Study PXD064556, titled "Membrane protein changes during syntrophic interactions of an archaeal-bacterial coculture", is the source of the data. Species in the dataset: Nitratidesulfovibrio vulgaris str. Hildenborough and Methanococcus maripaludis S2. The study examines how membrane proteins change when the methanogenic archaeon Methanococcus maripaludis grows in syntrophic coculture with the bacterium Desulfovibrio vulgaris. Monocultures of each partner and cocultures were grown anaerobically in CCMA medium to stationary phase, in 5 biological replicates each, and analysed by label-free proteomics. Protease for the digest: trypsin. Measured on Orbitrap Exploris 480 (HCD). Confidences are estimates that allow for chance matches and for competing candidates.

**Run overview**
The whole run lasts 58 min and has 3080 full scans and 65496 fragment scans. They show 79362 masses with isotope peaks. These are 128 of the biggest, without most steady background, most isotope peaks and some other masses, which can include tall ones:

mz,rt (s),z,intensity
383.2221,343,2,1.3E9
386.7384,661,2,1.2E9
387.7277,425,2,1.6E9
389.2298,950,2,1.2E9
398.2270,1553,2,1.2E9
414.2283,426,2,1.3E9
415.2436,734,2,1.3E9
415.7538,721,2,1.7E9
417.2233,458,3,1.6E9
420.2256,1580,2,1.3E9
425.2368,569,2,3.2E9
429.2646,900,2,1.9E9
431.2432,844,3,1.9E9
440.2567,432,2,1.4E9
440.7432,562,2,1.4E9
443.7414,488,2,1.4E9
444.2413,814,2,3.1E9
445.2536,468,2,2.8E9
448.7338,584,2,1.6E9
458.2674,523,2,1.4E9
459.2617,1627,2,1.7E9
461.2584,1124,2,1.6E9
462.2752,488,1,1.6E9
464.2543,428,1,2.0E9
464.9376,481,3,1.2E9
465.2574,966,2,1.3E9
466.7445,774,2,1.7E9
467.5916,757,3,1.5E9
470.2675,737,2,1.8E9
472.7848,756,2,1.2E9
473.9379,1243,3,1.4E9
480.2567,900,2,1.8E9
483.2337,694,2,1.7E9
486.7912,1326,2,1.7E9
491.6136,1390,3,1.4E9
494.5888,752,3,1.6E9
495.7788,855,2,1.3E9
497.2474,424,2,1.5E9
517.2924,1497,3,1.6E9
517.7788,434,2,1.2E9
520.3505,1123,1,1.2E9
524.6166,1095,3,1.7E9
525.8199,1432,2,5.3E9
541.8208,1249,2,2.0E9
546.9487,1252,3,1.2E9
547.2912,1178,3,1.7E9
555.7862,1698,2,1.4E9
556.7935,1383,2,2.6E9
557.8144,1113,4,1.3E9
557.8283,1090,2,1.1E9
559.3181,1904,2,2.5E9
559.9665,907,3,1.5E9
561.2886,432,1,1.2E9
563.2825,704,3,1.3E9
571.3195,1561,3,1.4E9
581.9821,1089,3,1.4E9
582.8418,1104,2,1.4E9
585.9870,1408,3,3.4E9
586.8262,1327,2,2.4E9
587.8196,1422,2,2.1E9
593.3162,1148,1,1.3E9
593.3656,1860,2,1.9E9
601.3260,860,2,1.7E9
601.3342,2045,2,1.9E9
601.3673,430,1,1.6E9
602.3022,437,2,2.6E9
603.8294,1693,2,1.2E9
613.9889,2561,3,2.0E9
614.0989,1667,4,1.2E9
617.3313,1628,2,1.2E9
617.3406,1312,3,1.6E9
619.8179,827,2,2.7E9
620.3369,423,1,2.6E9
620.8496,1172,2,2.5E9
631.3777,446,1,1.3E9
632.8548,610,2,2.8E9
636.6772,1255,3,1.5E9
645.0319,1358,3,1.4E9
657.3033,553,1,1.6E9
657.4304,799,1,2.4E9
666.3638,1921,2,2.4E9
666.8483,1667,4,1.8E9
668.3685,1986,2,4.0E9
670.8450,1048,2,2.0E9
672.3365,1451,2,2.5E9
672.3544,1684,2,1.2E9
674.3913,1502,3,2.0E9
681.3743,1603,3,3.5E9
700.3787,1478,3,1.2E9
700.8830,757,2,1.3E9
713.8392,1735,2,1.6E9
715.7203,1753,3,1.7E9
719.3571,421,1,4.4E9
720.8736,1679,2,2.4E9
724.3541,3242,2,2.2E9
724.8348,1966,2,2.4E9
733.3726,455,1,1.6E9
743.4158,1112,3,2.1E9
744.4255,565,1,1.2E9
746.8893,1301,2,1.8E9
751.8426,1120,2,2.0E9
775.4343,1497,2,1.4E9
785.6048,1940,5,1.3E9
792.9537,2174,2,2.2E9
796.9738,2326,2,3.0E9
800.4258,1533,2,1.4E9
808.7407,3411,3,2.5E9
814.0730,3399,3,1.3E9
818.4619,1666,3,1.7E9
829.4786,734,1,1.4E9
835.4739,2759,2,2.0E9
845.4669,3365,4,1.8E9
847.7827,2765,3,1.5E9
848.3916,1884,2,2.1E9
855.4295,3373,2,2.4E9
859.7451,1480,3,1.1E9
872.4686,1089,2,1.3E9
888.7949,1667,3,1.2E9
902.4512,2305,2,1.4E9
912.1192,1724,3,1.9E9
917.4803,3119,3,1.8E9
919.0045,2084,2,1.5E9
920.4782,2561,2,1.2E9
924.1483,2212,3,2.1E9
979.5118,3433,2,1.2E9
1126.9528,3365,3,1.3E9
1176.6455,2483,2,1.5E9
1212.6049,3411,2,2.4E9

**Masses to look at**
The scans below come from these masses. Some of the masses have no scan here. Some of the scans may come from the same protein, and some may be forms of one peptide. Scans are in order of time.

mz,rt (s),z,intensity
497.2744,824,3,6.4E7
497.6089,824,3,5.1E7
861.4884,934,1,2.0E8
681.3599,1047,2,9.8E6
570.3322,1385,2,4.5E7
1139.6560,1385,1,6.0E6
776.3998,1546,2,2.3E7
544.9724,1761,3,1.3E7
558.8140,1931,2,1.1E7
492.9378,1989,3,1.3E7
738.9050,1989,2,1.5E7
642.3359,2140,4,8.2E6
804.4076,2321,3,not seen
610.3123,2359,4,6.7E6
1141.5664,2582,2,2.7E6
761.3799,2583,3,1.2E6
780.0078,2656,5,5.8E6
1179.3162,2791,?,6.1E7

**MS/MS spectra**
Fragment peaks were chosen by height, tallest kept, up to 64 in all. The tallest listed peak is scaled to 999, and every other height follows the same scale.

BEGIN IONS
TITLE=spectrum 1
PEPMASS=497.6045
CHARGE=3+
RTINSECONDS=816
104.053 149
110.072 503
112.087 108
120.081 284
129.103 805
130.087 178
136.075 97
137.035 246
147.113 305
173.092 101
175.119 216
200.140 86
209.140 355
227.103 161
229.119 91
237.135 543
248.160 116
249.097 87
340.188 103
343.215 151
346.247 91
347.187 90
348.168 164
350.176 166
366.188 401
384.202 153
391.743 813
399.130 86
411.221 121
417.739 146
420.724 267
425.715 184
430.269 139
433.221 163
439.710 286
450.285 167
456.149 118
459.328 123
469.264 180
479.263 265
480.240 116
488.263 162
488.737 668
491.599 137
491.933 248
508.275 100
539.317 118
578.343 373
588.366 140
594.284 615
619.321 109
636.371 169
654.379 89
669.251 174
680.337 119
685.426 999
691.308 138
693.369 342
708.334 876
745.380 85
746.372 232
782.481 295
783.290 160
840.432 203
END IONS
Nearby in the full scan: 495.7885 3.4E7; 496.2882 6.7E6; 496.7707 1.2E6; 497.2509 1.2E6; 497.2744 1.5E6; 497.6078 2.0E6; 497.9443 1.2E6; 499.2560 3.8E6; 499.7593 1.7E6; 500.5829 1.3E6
What each peak is:
mz,ion
110.07,imm. H
129.10,y1-H2O+
130.09,y1-NH3+
147.11,y1+
200.14,internal AK
209.14,a2+
227.10,internal PE
229.12,internal VE
237.14,b2+
340.19,internal PEI
343.22,y6++
346.25,y3+
348.17,b3-H2O+
391.74,y7++
459.33,y4+
479.26,b4+
491.60,precursor-NH3+++
491.93,precursor-NH3+++ iso1
508.28,internal PPEIA
539.32,internal PEIAK
588.37,y5+
594.28,b5+
636.37,internal PPEIAK
680.34,a6+
685.43,y6+
691.31,b6-NH3+
708.33,b6+
782.48,y7+
Candidate sequences:
1. HVELDNPPEIAKK with an M+1 precursor, 90%
From: 1-(5-phosphoribosyl)-5-[(5-phosphoribosylamino)methylideneamino] imidazole-4-carboxamide isomerase (hisA, P62357)

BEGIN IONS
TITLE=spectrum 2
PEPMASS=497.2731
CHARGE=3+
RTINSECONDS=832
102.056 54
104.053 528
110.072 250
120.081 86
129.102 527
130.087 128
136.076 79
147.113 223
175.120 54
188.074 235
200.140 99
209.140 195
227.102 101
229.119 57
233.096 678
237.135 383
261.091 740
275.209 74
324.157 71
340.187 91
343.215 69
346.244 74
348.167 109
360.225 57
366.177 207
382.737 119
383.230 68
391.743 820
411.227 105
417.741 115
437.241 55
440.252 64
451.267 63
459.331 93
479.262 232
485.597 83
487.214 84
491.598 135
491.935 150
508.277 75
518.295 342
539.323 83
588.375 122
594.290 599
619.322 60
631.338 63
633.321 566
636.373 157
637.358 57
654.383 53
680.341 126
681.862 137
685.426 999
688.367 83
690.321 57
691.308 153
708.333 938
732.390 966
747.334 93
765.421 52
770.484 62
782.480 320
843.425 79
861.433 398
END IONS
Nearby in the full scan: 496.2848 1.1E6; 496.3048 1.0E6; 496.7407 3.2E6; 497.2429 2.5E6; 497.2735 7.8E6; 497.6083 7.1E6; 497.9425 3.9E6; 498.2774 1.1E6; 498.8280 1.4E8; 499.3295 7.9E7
What each peak is:
mz,ion
102.06,imm. E
110.07,imm. H
129.10,y1-H2O+
130.09,y1-NH3+
147.11,y1+
200.14,internal AK
209.14,a2+
227.10,internal PE
229.12,internal VE
237.14,b2+
275.21,y2+
324.16,internal PPE
340.19,internal PEI
343.22,y6++
346.24,y3+
348.17,b3-H2O+
366.18,b3+
382.74,y7-H2O++
383.23,y7-NH3++
391.74,y7++
411.23,internal PEIA
437.24,internal PPEI
440.25,y8-NH3++
451.27,a4+
459.33,y4+
479.26,b4+
491.60,precursor-NH3+++
491.94,precursor-NH3+++ iso1
508.28,internal PPEIA
539.32,internal PEIAK
588.38,y5+
594.29,b5+
636.37,internal PPEIAK
680.34,a6+
685.43,y6+
690.32,b6-H2O+
691.31,b6-NH3+
708.33,b6+
782.48,y7+
Candidate sequences:
1. HVELDNPPEIAKK, 99%
From: 1-(5-phosphoribosyl)-5-[(5-phosphoribosylamino)methylideneamino] imidazole-4-carboxamide isomerase (hisA, P62357)
Probable second peptide in the scan: MEVDGTNVK (2+, m/z 496.74): b2+ 261.09, y3+ 360.23, y5+ 518.30, y6+ 633.32, y7+ 732.39, y8+ 861.43

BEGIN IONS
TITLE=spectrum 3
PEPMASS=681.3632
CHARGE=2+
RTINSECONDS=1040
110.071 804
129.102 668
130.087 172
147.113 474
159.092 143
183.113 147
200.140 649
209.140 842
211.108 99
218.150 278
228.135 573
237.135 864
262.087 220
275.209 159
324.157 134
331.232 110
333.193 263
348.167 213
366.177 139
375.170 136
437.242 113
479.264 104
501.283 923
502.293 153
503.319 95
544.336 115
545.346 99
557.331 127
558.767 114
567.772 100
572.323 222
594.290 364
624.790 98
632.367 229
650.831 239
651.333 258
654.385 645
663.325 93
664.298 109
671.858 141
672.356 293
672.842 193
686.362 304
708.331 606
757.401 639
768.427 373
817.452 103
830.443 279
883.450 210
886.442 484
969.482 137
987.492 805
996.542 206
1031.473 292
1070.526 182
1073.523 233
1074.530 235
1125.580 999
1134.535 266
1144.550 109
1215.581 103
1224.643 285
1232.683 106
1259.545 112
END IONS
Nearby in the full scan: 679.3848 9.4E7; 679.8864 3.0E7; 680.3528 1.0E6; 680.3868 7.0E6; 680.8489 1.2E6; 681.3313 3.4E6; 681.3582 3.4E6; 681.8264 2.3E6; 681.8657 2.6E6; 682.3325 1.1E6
Relative to scan 2, the neutral mass is about 128.09 Da lighter. Shared peaks include that scan's b2+, b3+, b4+, b5+, b6+ and y1+. Shifted by that mass: that scan's y6+ to 557.33 (y5+ here), y7+ to 654.39 (y6+ here).
What each peak is:
mz,ion
110.07,imm. H
129.10,y1-H2O+
130.09,y1-NH3+
147.11,y1+
200.14,y2-H2O+
209.14,a2+
218.15,y2+
237.14,b2+
324.16,internal PPE
331.23,y3+
348.17,b3-H2O+
366.18,b3+
437.24,internal PPEI
479.26,b4+
557.33,y5+
594.29,b5+
654.39,y6+
672.36,precursor-H2O++
672.84,precursor-NH3++
708.33,b6+
768.43,y7+
883.45,y8+
996.54,y9+
1031.47,b9+
1125.58,y10+
1144.55,b10+
1224.64,y11+
Candidate sequences:
1. HVELDNPPEIAK, 99%
From: 1-(5-phosphoribosyl)-5-[(5-phosphoribosylamino)methylideneamino] imidazole-4-carboxamide isomerase (hisA, P62357)
Probable second peptide in the scan: INM(+15.99)TEANAPAWK (2+, m/z 681.33): b2+ 228.14, y2+ 333.19, b3+ 375.17, y4+ 501.28, y5+ 572.32, y6+ 686.36, y7+ 757.40, y8+ 886.44, y9+ 987.49

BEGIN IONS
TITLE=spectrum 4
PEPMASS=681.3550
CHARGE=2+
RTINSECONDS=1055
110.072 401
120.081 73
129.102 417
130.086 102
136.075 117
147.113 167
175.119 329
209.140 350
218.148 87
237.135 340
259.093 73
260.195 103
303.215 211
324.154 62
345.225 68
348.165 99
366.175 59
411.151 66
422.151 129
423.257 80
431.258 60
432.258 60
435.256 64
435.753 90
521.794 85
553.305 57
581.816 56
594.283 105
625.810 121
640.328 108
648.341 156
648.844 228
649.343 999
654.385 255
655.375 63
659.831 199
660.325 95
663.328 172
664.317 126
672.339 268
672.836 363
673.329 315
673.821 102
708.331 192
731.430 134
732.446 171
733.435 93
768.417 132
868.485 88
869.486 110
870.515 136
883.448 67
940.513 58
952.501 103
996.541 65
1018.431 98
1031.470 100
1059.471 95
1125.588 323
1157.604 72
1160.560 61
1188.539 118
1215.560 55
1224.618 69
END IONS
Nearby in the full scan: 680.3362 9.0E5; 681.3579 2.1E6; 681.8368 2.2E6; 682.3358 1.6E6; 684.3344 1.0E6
Same precursor as scan 3 and at about the same time. Recurring here: that scan's b9+, y1+, y2+, y6+, y7+, y8+, y9+ and y10+.
What each peak is:
mz,ion
110.07,imm. H
129.10,y1-H2O+
130.09,y1-NH3+
147.11,y1+
209.14,a2+
218.15,y2+
237.14,b2+
324.15,internal PPE
348.17,b3-H2O+
366.18,b3+
594.28,b5+
654.39,y6+
672.34,precursor-H2O++
672.84,precursor-NH3++
708.33,b6+
768.42,y7+
883.45,y8+
996.54,y9+
1031.47,b9+
1125.59,y10+
Candidate sequences:
1. HVELDNPPEIAK, 90%
From: 1-(5-phosphoribosyl)-5-[(5-phosphoribosylamino)methylideneamino] imidazole-4-carboxamide isomerase (hisA, P62357)

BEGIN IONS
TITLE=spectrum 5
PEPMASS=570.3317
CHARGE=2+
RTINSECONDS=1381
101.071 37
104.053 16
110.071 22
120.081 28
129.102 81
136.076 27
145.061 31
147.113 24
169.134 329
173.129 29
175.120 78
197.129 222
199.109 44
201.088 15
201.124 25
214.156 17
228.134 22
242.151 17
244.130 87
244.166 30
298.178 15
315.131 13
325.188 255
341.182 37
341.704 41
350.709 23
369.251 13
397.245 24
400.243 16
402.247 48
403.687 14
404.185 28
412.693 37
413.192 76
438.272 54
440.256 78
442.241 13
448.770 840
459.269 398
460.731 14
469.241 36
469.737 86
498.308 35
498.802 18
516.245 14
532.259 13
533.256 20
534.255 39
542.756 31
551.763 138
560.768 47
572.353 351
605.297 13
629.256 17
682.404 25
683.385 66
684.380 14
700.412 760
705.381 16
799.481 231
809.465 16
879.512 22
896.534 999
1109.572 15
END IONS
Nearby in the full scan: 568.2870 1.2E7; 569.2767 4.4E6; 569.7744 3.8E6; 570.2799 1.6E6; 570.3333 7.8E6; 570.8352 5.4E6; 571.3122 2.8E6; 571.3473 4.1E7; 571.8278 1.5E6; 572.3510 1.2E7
What each peak is:
mz,ion
101.07,imm. Q
145.06,b2+
169.13,internal VP-CO
175.12,y1+
197.13,internal VP
214.16,internal QI-CO
228.13,internal VQ
242.15,internal QI
244.13,b3+
325.19,internal PVQ
341.18,b4+
350.71,y7++
400.24,y8++
402.25,y4+
438.27,internal PVQI
440.26,b5+
442.24,y5-NH3+
448.77,y9++
459.27,y5+
498.31,y10++
572.35,y6+
683.39,y7-NH3+
700.41,y7+
799.48,y8+
879.51,y9-NH3+
896.53,y9+
Candidate sequences:
1. SGVPVQIGGGIR, 99%
From: 1-(5-phosphoribosyl)-5-[(5-phosphoribosylamino)methylideneamino] imidazole-4-carboxamide isomerase (hisA, P62357)

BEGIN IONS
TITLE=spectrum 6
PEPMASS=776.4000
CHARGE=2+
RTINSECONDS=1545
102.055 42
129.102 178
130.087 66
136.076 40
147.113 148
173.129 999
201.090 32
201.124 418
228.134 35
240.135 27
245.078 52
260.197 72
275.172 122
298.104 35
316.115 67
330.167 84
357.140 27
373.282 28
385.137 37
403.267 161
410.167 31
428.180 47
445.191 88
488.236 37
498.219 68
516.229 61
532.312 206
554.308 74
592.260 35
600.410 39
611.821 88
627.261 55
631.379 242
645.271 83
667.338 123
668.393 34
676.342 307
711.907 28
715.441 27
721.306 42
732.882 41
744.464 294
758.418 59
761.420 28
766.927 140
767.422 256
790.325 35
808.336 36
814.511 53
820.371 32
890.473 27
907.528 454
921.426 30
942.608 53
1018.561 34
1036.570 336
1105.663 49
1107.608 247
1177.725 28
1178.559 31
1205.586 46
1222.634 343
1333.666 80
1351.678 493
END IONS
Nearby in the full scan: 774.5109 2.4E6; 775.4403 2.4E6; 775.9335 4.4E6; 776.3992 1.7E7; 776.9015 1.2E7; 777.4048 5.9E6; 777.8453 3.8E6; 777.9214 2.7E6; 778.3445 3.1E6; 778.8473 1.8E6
What each peak is:
mz,ion
102.06,imm. E
129.10,y1-H2O+
130.09,y1-NH3+
136.08,imm. Y
147.11,y1+
173.13,a2+
201.12,b2+
245.08,internal ED
275.17,y3+
298.10,internal EDA-H2O
316.12,internal EDA
330.17,b3+
403.27,y4+
445.19,b4+
488.24,a5+
498.22,b5-H2O+
516.23,b5+
532.31,y5+
554.31,y10++
611.82,y11++
627.26,b6-H2O+
631.38,y6+
645.27,b6+
667.34,y12-H2O++
676.34,y12++
732.88,y13++
744.46,y7+
790.33,b7-H2O+
808.34,b7+
907.53,y8+
921.43,b8+
1018.56,y9-H2O+
1036.57,y9+
1107.61,y10+
1222.63,y11+
1333.67,y12-H2O+
1351.68,y12+
Candidate sequences:
1. SIEDAEYLVEKGAK, 99%
From: 1-(5-phosphoribosyl)-5-[(5-phosphoribosylamino)methylideneamino] imidazole-4-carboxamide isomerase (hisA, P62357)
Probable second peptide in the scan: QSGTAYKVDVQLLK (2+, m/z 775.43): y2+ 260.20, y3+ 373.28, y5+ 600.41, y6+ 715.44, y9+ 1105.66

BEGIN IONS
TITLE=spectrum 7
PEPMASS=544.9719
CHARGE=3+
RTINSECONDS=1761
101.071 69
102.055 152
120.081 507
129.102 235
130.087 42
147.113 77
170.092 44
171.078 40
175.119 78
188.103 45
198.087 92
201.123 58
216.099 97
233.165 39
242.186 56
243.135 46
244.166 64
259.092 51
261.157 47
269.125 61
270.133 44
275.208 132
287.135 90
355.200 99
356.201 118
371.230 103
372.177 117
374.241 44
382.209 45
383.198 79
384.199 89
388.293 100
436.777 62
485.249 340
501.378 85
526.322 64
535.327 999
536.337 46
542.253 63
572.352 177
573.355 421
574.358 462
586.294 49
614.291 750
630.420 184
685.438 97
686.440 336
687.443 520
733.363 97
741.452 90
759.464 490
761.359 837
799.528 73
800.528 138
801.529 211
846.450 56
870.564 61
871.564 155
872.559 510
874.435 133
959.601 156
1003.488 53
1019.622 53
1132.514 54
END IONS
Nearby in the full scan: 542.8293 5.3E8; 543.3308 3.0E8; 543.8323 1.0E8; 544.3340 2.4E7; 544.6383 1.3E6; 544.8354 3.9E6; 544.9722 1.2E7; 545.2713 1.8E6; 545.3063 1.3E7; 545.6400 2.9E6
What each peak is:
mz,ion
102.06,imm. E
120.08,b2-NH3++
129.10,y1-H2O+
130.09,y1-NH3+
147.11,y1+
242.19,internal IK
243.14,internal IE
259.09,internal EE
275.21,y2+
371.23,y6-H2O++
372.18,b6-H2O++
388.29,y3+
436.78,y7++
485.25,b4+
501.38,y4+
586.29,a5+
614.29,b5+
630.42,y5+
733.36,a6+
741.45,y6-H2O+
759.46,y6+
761.36,b6+
1003.49,b8+
1019.62,y8+
Candidate sequences:
1. RVNDEFIEEIIKK, 99%
From: 1-(5-phosphoribosyl)-5-[(5-phosphoribosylamino)methylideneamino] imidazole-4-carboxamide isomerase (hisA, P62357)

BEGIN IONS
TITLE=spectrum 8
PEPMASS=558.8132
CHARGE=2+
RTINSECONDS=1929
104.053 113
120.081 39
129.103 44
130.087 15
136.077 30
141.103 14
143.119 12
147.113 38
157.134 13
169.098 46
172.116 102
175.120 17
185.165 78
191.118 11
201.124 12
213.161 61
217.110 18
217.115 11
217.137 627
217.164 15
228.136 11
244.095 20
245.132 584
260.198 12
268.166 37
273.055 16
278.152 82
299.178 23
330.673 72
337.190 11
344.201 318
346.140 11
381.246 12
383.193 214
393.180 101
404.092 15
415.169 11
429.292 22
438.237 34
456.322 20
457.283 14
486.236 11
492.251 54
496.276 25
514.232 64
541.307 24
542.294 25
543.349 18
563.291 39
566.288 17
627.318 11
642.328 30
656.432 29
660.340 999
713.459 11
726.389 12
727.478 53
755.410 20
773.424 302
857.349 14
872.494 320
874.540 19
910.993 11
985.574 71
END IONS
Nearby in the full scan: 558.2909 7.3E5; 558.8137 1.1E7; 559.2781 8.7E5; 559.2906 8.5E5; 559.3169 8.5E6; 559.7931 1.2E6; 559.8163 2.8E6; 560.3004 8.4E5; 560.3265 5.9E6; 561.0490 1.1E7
What each peak is:
mz,ion
104.05,imm. M
129.10,y1-H2O+
130.09,y1-NH3+
141.10,internal PA-CO
147.11,y1+
169.10,internal PA
185.17,internal LV-CO
213.16,internal LV
217.14,a2+
245.13,b2+
268.17,internal PAV
278.15,y2+
330.67,y6++
344.20,b3+
383.19,internal PAVD
393.18,y3+
429.29,a4+
457.28,b4+
492.25,y4+
514.23,internal PAVDM
563.29,y5+
642.33,y6-H2O+
660.34,y6+
755.41,y7-H2O+
773.42,y7+
872.49,y8+
985.57,y9+
Candidate sequences:
1. MLVIPAVDMK, 99%
From: 1-(5-phosphoribosyl)-5-[(5-phosphoribosylamino)methylideneamino] imidazole-4-carboxamide isomerase (hisA, P62357)
Probable second peptide in the scan: GDAFALSPLVK (2+, m/z 559.32): b3+ 244.10, y4+ 456.32, y5+ 543.35, y6+ 656.43, y8+ 874.54

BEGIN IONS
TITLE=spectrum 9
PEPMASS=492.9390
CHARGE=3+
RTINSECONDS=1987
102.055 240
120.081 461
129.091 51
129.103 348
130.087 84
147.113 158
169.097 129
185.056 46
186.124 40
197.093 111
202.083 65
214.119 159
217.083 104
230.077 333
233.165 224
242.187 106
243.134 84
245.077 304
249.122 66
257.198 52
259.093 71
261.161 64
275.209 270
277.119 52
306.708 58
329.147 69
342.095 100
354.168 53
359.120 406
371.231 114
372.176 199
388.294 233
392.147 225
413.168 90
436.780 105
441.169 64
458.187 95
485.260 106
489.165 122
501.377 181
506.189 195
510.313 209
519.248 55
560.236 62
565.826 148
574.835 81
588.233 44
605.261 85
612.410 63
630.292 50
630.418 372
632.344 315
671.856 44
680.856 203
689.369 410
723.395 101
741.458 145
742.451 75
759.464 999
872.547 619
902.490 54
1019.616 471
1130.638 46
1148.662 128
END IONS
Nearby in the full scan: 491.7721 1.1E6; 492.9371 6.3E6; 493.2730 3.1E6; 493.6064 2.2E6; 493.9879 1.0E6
Relative to scan 7, the neutral mass is about 156.10 Da lighter. The peaks in common include scan 7's y1+, y2+, y3+, y4+, y5+, y6+, y7++ and y8+. Moved by the same mass: that scan's b4+ to 329.15 (b3+ here), b5+ to 458.19 (b4+ here), b6+ to 605.26 (b5+ here).
What each peak is:
mz,ion
102.06,imm. E
120.08,imm. F
129.10,y1-H2O+
130.09,y1-NH3+
147.11,y1+
186.12,a2+
197.09,b2-NH3+
202.08,internal ND-CO
214.12,b2+
217.08,internal DE-CO
230.08,internal ND
233.17,internal FI-CO
242.19,internal IK
243.13,internal IE
245.08,internal DE
249.12,internal EF-CO
257.20,y2-H2O+
259.09,internal EE
261.16,internal FI
275.21,y2+
277.12,internal EF
306.71,y5-H2O++
329.15,b3+
354.17,internal IEE-H2O
359.12,internal NDE
371.23,y6-H2O++
372.18,internal IEE
388.29,y3+
392.15,internal DEF
436.78,y7++
441.17,b4-NH3+
458.19,b4+
485.26,internal IEEI
501.38,y4+
506.19,internal NDEF
510.31,y8++
519.25,internal EFIE
565.83,y9-H2O++
574.84,y9++
588.23,b5-NH3+
605.26,b5+
612.41,y5-H2O+
630.42,y5+
632.34,y10++
680.86,y11-NH3++
689.37,y11++
741.46,y6-H2O+
759.46,y6+
872.55,y7+
1019.62,y8+
1130.64,y9-H2O+
1148.66,y9+
Candidate sequences:
1. VNDEFIEEIIKK, 99%
From: 1-(5-phosphoribosyl)-5-[(5-phosphoribosylamino)methylideneamino] imidazole-4-carboxamide isomerase (hisA, P62357)

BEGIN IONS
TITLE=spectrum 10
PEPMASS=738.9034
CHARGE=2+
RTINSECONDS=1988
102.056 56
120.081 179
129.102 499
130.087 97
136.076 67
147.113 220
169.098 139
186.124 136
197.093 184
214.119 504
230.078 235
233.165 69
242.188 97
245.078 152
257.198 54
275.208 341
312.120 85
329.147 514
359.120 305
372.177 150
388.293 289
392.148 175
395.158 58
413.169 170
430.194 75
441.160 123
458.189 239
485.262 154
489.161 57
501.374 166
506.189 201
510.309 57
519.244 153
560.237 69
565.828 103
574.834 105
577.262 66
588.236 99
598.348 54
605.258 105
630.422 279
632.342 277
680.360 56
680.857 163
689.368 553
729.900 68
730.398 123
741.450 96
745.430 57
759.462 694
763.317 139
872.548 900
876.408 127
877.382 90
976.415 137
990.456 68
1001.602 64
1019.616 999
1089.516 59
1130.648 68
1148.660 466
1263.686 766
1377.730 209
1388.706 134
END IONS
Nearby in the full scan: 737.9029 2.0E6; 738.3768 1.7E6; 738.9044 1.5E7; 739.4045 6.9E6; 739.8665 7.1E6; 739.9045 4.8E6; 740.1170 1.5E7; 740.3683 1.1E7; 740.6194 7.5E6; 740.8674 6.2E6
Same neutral mass as scan 9, in a different charge state and at about the same time. The peaks in common include scan 9's y6+, y7+, y8+, y8++, y9+, y9++, y10++ and y11++.
What each peak is:
mz,ion
102.06,imm. E
120.08,imm. F
129.10,y1-H2O+
130.09,y1-NH3+
147.11,y1+
186.12,a2+
197.09,b2-NH3+
214.12,b2+
230.08,internal ND
242.19,internal IK
245.08,internal DE
257.20,y2-H2O+
275.21,y2+
312.12,b3-NH3+
329.15,b3+
359.12,internal NDE
372.18,internal IEE
388.29,y3+
392.15,internal DEF
430.19,a4+
441.16,b4-NH3+
458.19,b4+
485.26,internal IEEI
501.37,y4+
506.19,internal NDEF
510.31,y8++
519.24,internal EFIE
565.83,y9-H2O++
574.83,y9++
577.26,a5+
588.24,b5-NH3+
605.26,b5+
630.42,y5+
632.34,y10++
680.36,y11-H2O++
680.86,y11-NH3++
689.37,y11++
729.90,precursor-H2O++
741.45,y6-H2O+
759.46,y6+
872.55,y7+
1001.60,y8-H2O+
1019.62,y8+
1089.52,b9+
1130.65,y9-H2O+
1148.66,y9+
1263.69,y10+
1377.73,y11+
Candidate sequences:
1. VNDEFIEEIIKK, 99%
From: 1-(5-phosphoribosyl)-5-[(5-phosphoribosylamino)methylideneamino] imidazole-4-carboxamide isomerase (hisA, P62357)

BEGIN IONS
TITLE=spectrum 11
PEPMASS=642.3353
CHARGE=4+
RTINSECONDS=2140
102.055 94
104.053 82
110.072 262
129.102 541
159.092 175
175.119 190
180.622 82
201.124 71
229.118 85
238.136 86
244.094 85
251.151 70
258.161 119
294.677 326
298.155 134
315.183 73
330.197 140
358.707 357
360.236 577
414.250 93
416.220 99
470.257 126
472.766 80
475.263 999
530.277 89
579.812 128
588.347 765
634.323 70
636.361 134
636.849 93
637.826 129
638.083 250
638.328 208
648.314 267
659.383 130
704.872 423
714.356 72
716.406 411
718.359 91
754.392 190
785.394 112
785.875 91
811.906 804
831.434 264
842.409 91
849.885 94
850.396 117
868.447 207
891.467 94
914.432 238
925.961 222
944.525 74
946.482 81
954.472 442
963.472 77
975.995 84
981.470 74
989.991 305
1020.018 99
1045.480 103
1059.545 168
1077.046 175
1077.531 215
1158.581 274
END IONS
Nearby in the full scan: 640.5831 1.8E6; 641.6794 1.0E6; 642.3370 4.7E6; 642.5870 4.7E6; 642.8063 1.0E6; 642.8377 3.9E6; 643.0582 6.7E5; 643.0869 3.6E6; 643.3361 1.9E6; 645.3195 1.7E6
What each peak is:
mz,ion
102.06,imm. E
104.05,imm. M
110.07,imm. H
159.09,y4+++
175.12,y1+
180.62,y3++
201.12,internal DL-CO
229.12,internal DL
238.14,y4++
244.09,internal NE
251.15,internal LH
294.68,y5++
298.16,b2-NH3+
315.18,b2+
330.20,y6++
358.71,y7++
360.24,y3+
414.25,b3+
416.22,y8++
470.26,y13+++
472.77,y9++
475.26,y4+
530.28,y10++
579.81,y11++
588.35,y5+
637.83,precursor-H2O++++
638.08,precursor-NH3++++
638.33,precursor-NH3++++ iso1
648.31,b11++
659.38,y6+
714.36,b6+
716.41,y7+
718.36,y20+++
754.39,b13++
785.39,b7+
811.91,b14++
831.43,y8+
868.45,b15++
891.47,y16++
914.43,b8+
925.96,b16++
944.53,y9+
946.48,y18-H2O++
954.47,b17++
981.47,b18-NH3++
989.99,b18++
1020.02,y19++
1045.48,b9+
1059.55,y10+
1077.05,y20++
Candidate sequences:
1. KWVNEGAEMLHLVDLDGALDGKR, 99%
From: 1-(5-phosphoribosyl)-5-[(5-phosphoribosylamino)methylideneamino] imidazole-4-carboxamide isomerase (hisA, P62357)

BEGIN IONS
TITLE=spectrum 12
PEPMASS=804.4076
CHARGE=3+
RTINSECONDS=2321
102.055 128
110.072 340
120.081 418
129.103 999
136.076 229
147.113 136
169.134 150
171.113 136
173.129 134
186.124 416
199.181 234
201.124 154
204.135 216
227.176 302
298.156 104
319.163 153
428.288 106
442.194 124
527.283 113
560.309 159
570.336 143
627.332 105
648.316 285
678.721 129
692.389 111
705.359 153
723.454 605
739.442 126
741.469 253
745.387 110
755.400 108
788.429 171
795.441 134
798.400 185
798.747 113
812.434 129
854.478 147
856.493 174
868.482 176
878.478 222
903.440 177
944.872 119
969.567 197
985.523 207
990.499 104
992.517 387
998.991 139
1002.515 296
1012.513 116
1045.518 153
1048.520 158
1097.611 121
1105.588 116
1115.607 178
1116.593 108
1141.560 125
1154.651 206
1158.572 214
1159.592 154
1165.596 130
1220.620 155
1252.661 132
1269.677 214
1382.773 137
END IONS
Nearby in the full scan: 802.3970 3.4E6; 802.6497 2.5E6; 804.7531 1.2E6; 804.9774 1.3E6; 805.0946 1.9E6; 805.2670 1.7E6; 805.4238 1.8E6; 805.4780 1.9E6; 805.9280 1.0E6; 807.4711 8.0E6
What each peak is:
mz,ion
102.06,imm. E
110.07,imm. H
129.10,y1-H2O+
147.11,y1+
186.12,y2-H2O+
204.14,y2+
298.16,b2-NH3+
319.16,y3+
560.31,y6+
648.32,b11++
745.39,b13-H2O++
788.43,y8+
798.40,precursor-NH3+++
903.44,y9+
998.99,y19++
1002.52,y10+
1048.52,y20++
1115.61,y11+
1141.56,y21++
1158.57,b10+
1252.66,y12+
Candidate sequences:
1. KWVNEGAEMLHLVDLDGALDGK with an M+1 precursor, 99%
From: 1-(5-phosphoribosyl)-5-[(5-phosphoribosylamino)methylideneamino] imidazole-4-carboxamide isomerase (hisA, P62357)

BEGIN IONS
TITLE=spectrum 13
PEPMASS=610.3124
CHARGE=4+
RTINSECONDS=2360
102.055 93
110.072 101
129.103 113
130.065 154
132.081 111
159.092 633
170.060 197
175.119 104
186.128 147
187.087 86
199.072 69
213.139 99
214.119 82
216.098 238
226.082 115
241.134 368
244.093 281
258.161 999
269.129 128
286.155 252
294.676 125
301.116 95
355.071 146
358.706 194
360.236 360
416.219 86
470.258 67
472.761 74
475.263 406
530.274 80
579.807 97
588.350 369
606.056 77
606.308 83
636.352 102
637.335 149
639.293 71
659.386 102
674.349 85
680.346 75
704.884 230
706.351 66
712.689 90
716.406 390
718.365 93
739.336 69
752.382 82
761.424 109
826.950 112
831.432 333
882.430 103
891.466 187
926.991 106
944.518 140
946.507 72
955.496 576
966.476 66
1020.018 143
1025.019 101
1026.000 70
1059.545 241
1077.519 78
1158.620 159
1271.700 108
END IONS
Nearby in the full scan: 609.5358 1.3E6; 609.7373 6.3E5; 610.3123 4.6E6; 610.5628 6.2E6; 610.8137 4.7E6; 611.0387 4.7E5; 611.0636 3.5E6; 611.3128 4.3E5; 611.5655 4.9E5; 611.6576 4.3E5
Compared with scan 11, the neutral mass is about 128.09 Da lighter. Recurring here: that scan's y9++, y10+, y10++, y11++, y13+++, y16++, y19++ and y20+++. Moved by the same mass: scan 11's b3+ to 286.16 (b2+ here).
What each peak is:
mz,ion
102.06,imm. E
110.07,imm. H
159.09,y4+++
175.12,y1+
214.12,internal VN
216.10,internal NE-CO
226.08,internal NE-H2O
244.09,internal NE
258.16,a2+
286.16,b2+
294.68,y5++
301.12,internal NEG
358.71,y7++
360.24,y3+
416.22,y8++
470.26,y13+++
472.76,y9++
475.26,y4+
530.27,y10++
579.81,y11++
588.35,y5+
606.06,precursor-NH3++++
606.31,precursor-NH3++++ iso1
636.35,y12++
637.34,y18+++
639.29,b6-H2O+
659.39,y6+
680.35,y19+++
704.88,y13++
716.41,y7+
718.37,y20+++
739.34,b13-NH3++
761.42,y14++
826.95,y15++
831.43,y8+
891.47,y16++
926.99,y17++
944.52,y9+
955.50,y18++
1020.02,y19++
1059.55,y10+
1158.62,y11+
1271.70,y12+
Candidate sequences:
1. WVNEGAEMLHLVDLDGALDGKR, 99%
From: 1-(5-phosphoribosyl)-5-[(5-phosphoribosylamino)methylideneamino] imidazole-4-carboxamide isomerase (hisA, P62357)

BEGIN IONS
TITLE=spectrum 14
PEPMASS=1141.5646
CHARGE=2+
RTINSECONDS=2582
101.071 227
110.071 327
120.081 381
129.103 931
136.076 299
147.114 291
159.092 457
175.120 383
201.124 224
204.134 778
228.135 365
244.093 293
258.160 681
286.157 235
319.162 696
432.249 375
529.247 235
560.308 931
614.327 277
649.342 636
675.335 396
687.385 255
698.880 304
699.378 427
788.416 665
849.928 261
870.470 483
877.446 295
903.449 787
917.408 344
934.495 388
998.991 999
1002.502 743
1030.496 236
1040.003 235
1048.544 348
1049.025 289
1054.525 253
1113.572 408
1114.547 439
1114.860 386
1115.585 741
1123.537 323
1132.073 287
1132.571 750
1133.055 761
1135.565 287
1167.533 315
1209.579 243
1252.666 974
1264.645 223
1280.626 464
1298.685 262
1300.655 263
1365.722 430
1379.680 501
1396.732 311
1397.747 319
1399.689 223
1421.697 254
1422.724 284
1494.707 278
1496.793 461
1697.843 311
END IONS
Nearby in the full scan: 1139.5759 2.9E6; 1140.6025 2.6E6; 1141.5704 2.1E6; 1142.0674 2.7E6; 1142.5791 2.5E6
Against scan 13, this peptide measures about 156.11 Da lighter. The peaks in common include that scan's b2+. Shifted by that mass: that scan's y3+ to 204.13 (y2+ here), y4+ to 319.16 (y3+ here), y5+ to 432.25 (y4+ here), y7+ to 560.31 (y6+ here), y8+ to 675.34 (y7+ here).
What each peak is:
mz,ion
110.07,imm. H
129.10,y1-H2O+
147.11,y1+
159.09,imm. W
204.13,y2+
244.09,internal NE
258.16,a2+
286.16,b2+
319.16,y3+
432.25,y4+
529.25,b4+
560.31,y6+
675.34,y7+
788.42,y8+
877.45,y17++
903.45,y9+
998.99,y19++
1002.50,y10+
1040.00,b19++
1048.54,y20++
1115.59,y11+
1132.57,precursor-H2O++
1133.06,precursor-NH3++
1167.53,b10+
1252.67,y12+
1280.63,b11+
1365.72,y13+
1379.68,b12+
1494.71,b13+
1496.79,y14+
Candidate sequences:
1. WVNEGAEMLHLVDLDGALDGK, 99%
From: 1-(5-phosphoribosyl)-5-[(5-phosphoribosylamino)methylideneamino] imidazole-4-carboxamide isomerase (hisA, P62357)

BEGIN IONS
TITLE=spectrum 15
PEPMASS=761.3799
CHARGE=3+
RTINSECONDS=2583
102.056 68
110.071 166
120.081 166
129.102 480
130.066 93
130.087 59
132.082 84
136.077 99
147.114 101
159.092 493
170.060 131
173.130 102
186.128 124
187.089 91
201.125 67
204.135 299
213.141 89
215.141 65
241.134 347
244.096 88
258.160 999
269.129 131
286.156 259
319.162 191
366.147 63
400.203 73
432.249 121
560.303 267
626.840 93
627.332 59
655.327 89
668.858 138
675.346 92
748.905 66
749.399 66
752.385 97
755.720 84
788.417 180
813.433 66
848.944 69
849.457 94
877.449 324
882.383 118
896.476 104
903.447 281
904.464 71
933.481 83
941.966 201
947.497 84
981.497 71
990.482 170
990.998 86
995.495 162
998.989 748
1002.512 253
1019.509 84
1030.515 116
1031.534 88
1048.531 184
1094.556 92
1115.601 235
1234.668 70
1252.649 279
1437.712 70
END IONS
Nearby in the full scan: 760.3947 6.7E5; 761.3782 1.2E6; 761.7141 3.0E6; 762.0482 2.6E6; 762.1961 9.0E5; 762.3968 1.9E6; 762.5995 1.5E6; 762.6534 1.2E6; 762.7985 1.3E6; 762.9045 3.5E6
The same neutral mass as scan 14, at another charge and at about the same time. Shared peaks include that scan's y8+, y9+, y10+, y11+, y12+, y17++, y19++ and y20++.
What each peak is:
mz,ion
102.06,imm. E
110.07,imm. H
129.10,y1-H2O+
130.09,y1-NH3+
147.11,y1+
159.09,imm. W
204.14,y2+
244.10,internal NE
258.16,a2+
286.16,b2+
319.16,y3+
400.20,b3+
432.25,y4+
560.30,y6+
626.84,y12++
675.35,y7+
748.91,y14++
788.42,y8+
813.43,y15++
848.94,y16++
877.45,y17++
903.45,y9+
941.97,y18++
990.48,y19-NH3++
998.99,y19++
1002.51,y10+
1048.53,y20++
1115.60,y11+
1234.67,y12-H2O+
1252.65,y12+
Candidate sequences:
1. WVNEGAEMLHLVDLDGALDGK, 99%
From: 1-(5-phosphoribosyl)-5-[(5-phosphoribosylamino)methylideneamino] imidazole-4-carboxamide isomerase (hisA, P62357)

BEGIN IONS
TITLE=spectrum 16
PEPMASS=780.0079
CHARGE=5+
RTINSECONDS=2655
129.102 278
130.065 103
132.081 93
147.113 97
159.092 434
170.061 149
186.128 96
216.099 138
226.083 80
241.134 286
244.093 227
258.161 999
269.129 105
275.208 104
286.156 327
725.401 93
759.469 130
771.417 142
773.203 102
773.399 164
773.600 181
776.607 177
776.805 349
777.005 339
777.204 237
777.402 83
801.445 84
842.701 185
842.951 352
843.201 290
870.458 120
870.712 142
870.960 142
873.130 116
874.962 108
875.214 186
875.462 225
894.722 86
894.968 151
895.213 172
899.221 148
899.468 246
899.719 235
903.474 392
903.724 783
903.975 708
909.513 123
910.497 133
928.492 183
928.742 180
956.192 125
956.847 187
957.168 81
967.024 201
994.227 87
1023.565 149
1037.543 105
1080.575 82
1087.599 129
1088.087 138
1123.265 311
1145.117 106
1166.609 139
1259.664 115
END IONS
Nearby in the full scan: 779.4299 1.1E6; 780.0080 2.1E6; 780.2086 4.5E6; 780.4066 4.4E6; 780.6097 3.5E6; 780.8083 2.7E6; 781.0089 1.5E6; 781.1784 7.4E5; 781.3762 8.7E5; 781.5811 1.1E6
Compared with scan 13, this peptide measures about 1457.78 Da heavier. The peaks in common include scan 13's b2+. Shifted by that mass, divided by the ion's charge: scan 13's y5++ to 1023.57 (y17++ here), y7++ to 1087.60 (y19++ here), y8++ to 1145.12 (y20++ here), y13+++ to 956.19 (y25+++ here), y18+++ to 1123.27 (y30+++ here).
What each peak is:
mz,ion
129.10,y1-H2O+
147.11,y1+
159.09,imm. W
244.09,internal DGA
258.16,a2+
275.21,y2+
286.16,b2+
725.40,y19+++
759.47,y6+
776.61,precursor-NH3^5
776.81,precursor-NH3^5 iso1
777.01,precursor-NH3^5 iso2
777.20,precursor-NH3^5 iso3
801.45,y21+++
909.51,y15++
910.50,y24+++
956.19,y25+++
967.02,y16++
1023.57,y17++
1080.58,y28+++
1087.60,y19++
1123.27,y30+++
1145.12,y20++
Candidate sequences:
1. WVNEGAEMLHLVDLDGALDGKRVNDEFIEEIIKK, 90%
From: 1-(5-phosphoribosyl)-5-[(5-phosphoribosylamino)methylideneamino] imidazole-4-carboxamide isomerase (hisA, P62357)

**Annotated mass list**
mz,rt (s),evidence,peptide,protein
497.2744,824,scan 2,HVELDNPPEIAKK,hisA
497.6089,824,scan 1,HVELDNPPEIAKK with an M+1 precursor,hisA
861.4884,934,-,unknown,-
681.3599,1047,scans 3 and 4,HVELDNPPEIAK,hisA
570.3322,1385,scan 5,SGVPVQIGGGIR,hisA
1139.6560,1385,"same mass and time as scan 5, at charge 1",SGVPVQIGGGIR,hisA
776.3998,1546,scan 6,SIEDAEYLVEKGAK,hisA
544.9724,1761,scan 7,RVNDEFIEEIIKK,hisA
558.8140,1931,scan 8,MLVIPAVDMK,hisA
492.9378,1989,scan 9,VNDEFIEEIIKK,hisA
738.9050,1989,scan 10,VNDEFIEEIIKK,hisA
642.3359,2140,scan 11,KWVNEGAEMLHLVDLDGALDGKR,hisA
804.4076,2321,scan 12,KWVNEGAEMLHLVDLDGALDGK with an M+1 precursor,hisA
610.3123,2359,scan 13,WVNEGAEMLHLVDLDGALDGKR,hisA
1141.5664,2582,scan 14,WVNEGAEMLHLVDLDGALDGK,hisA
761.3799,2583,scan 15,WVNEGAEMLHLVDLDGALDGK,hisA
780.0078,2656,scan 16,WVNEGAEMLHLVDLDGALDGKRVNDEFIEEIIKK,hisA
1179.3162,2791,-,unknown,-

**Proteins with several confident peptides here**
- Scans 1, 2, 3, 4, 5, 6, 7, 8, 9, 10, 11, 12, 13, 14, 15 and 16: 12 peptides of 1-(5-phosphoribosyl)-5-[(5-phosphoribosylamino)methylideneamino] imidazole-4-carboxamide isomerase (hisA, P62357). These scans cover residues 1-10 and 26-98 of its 241 residues.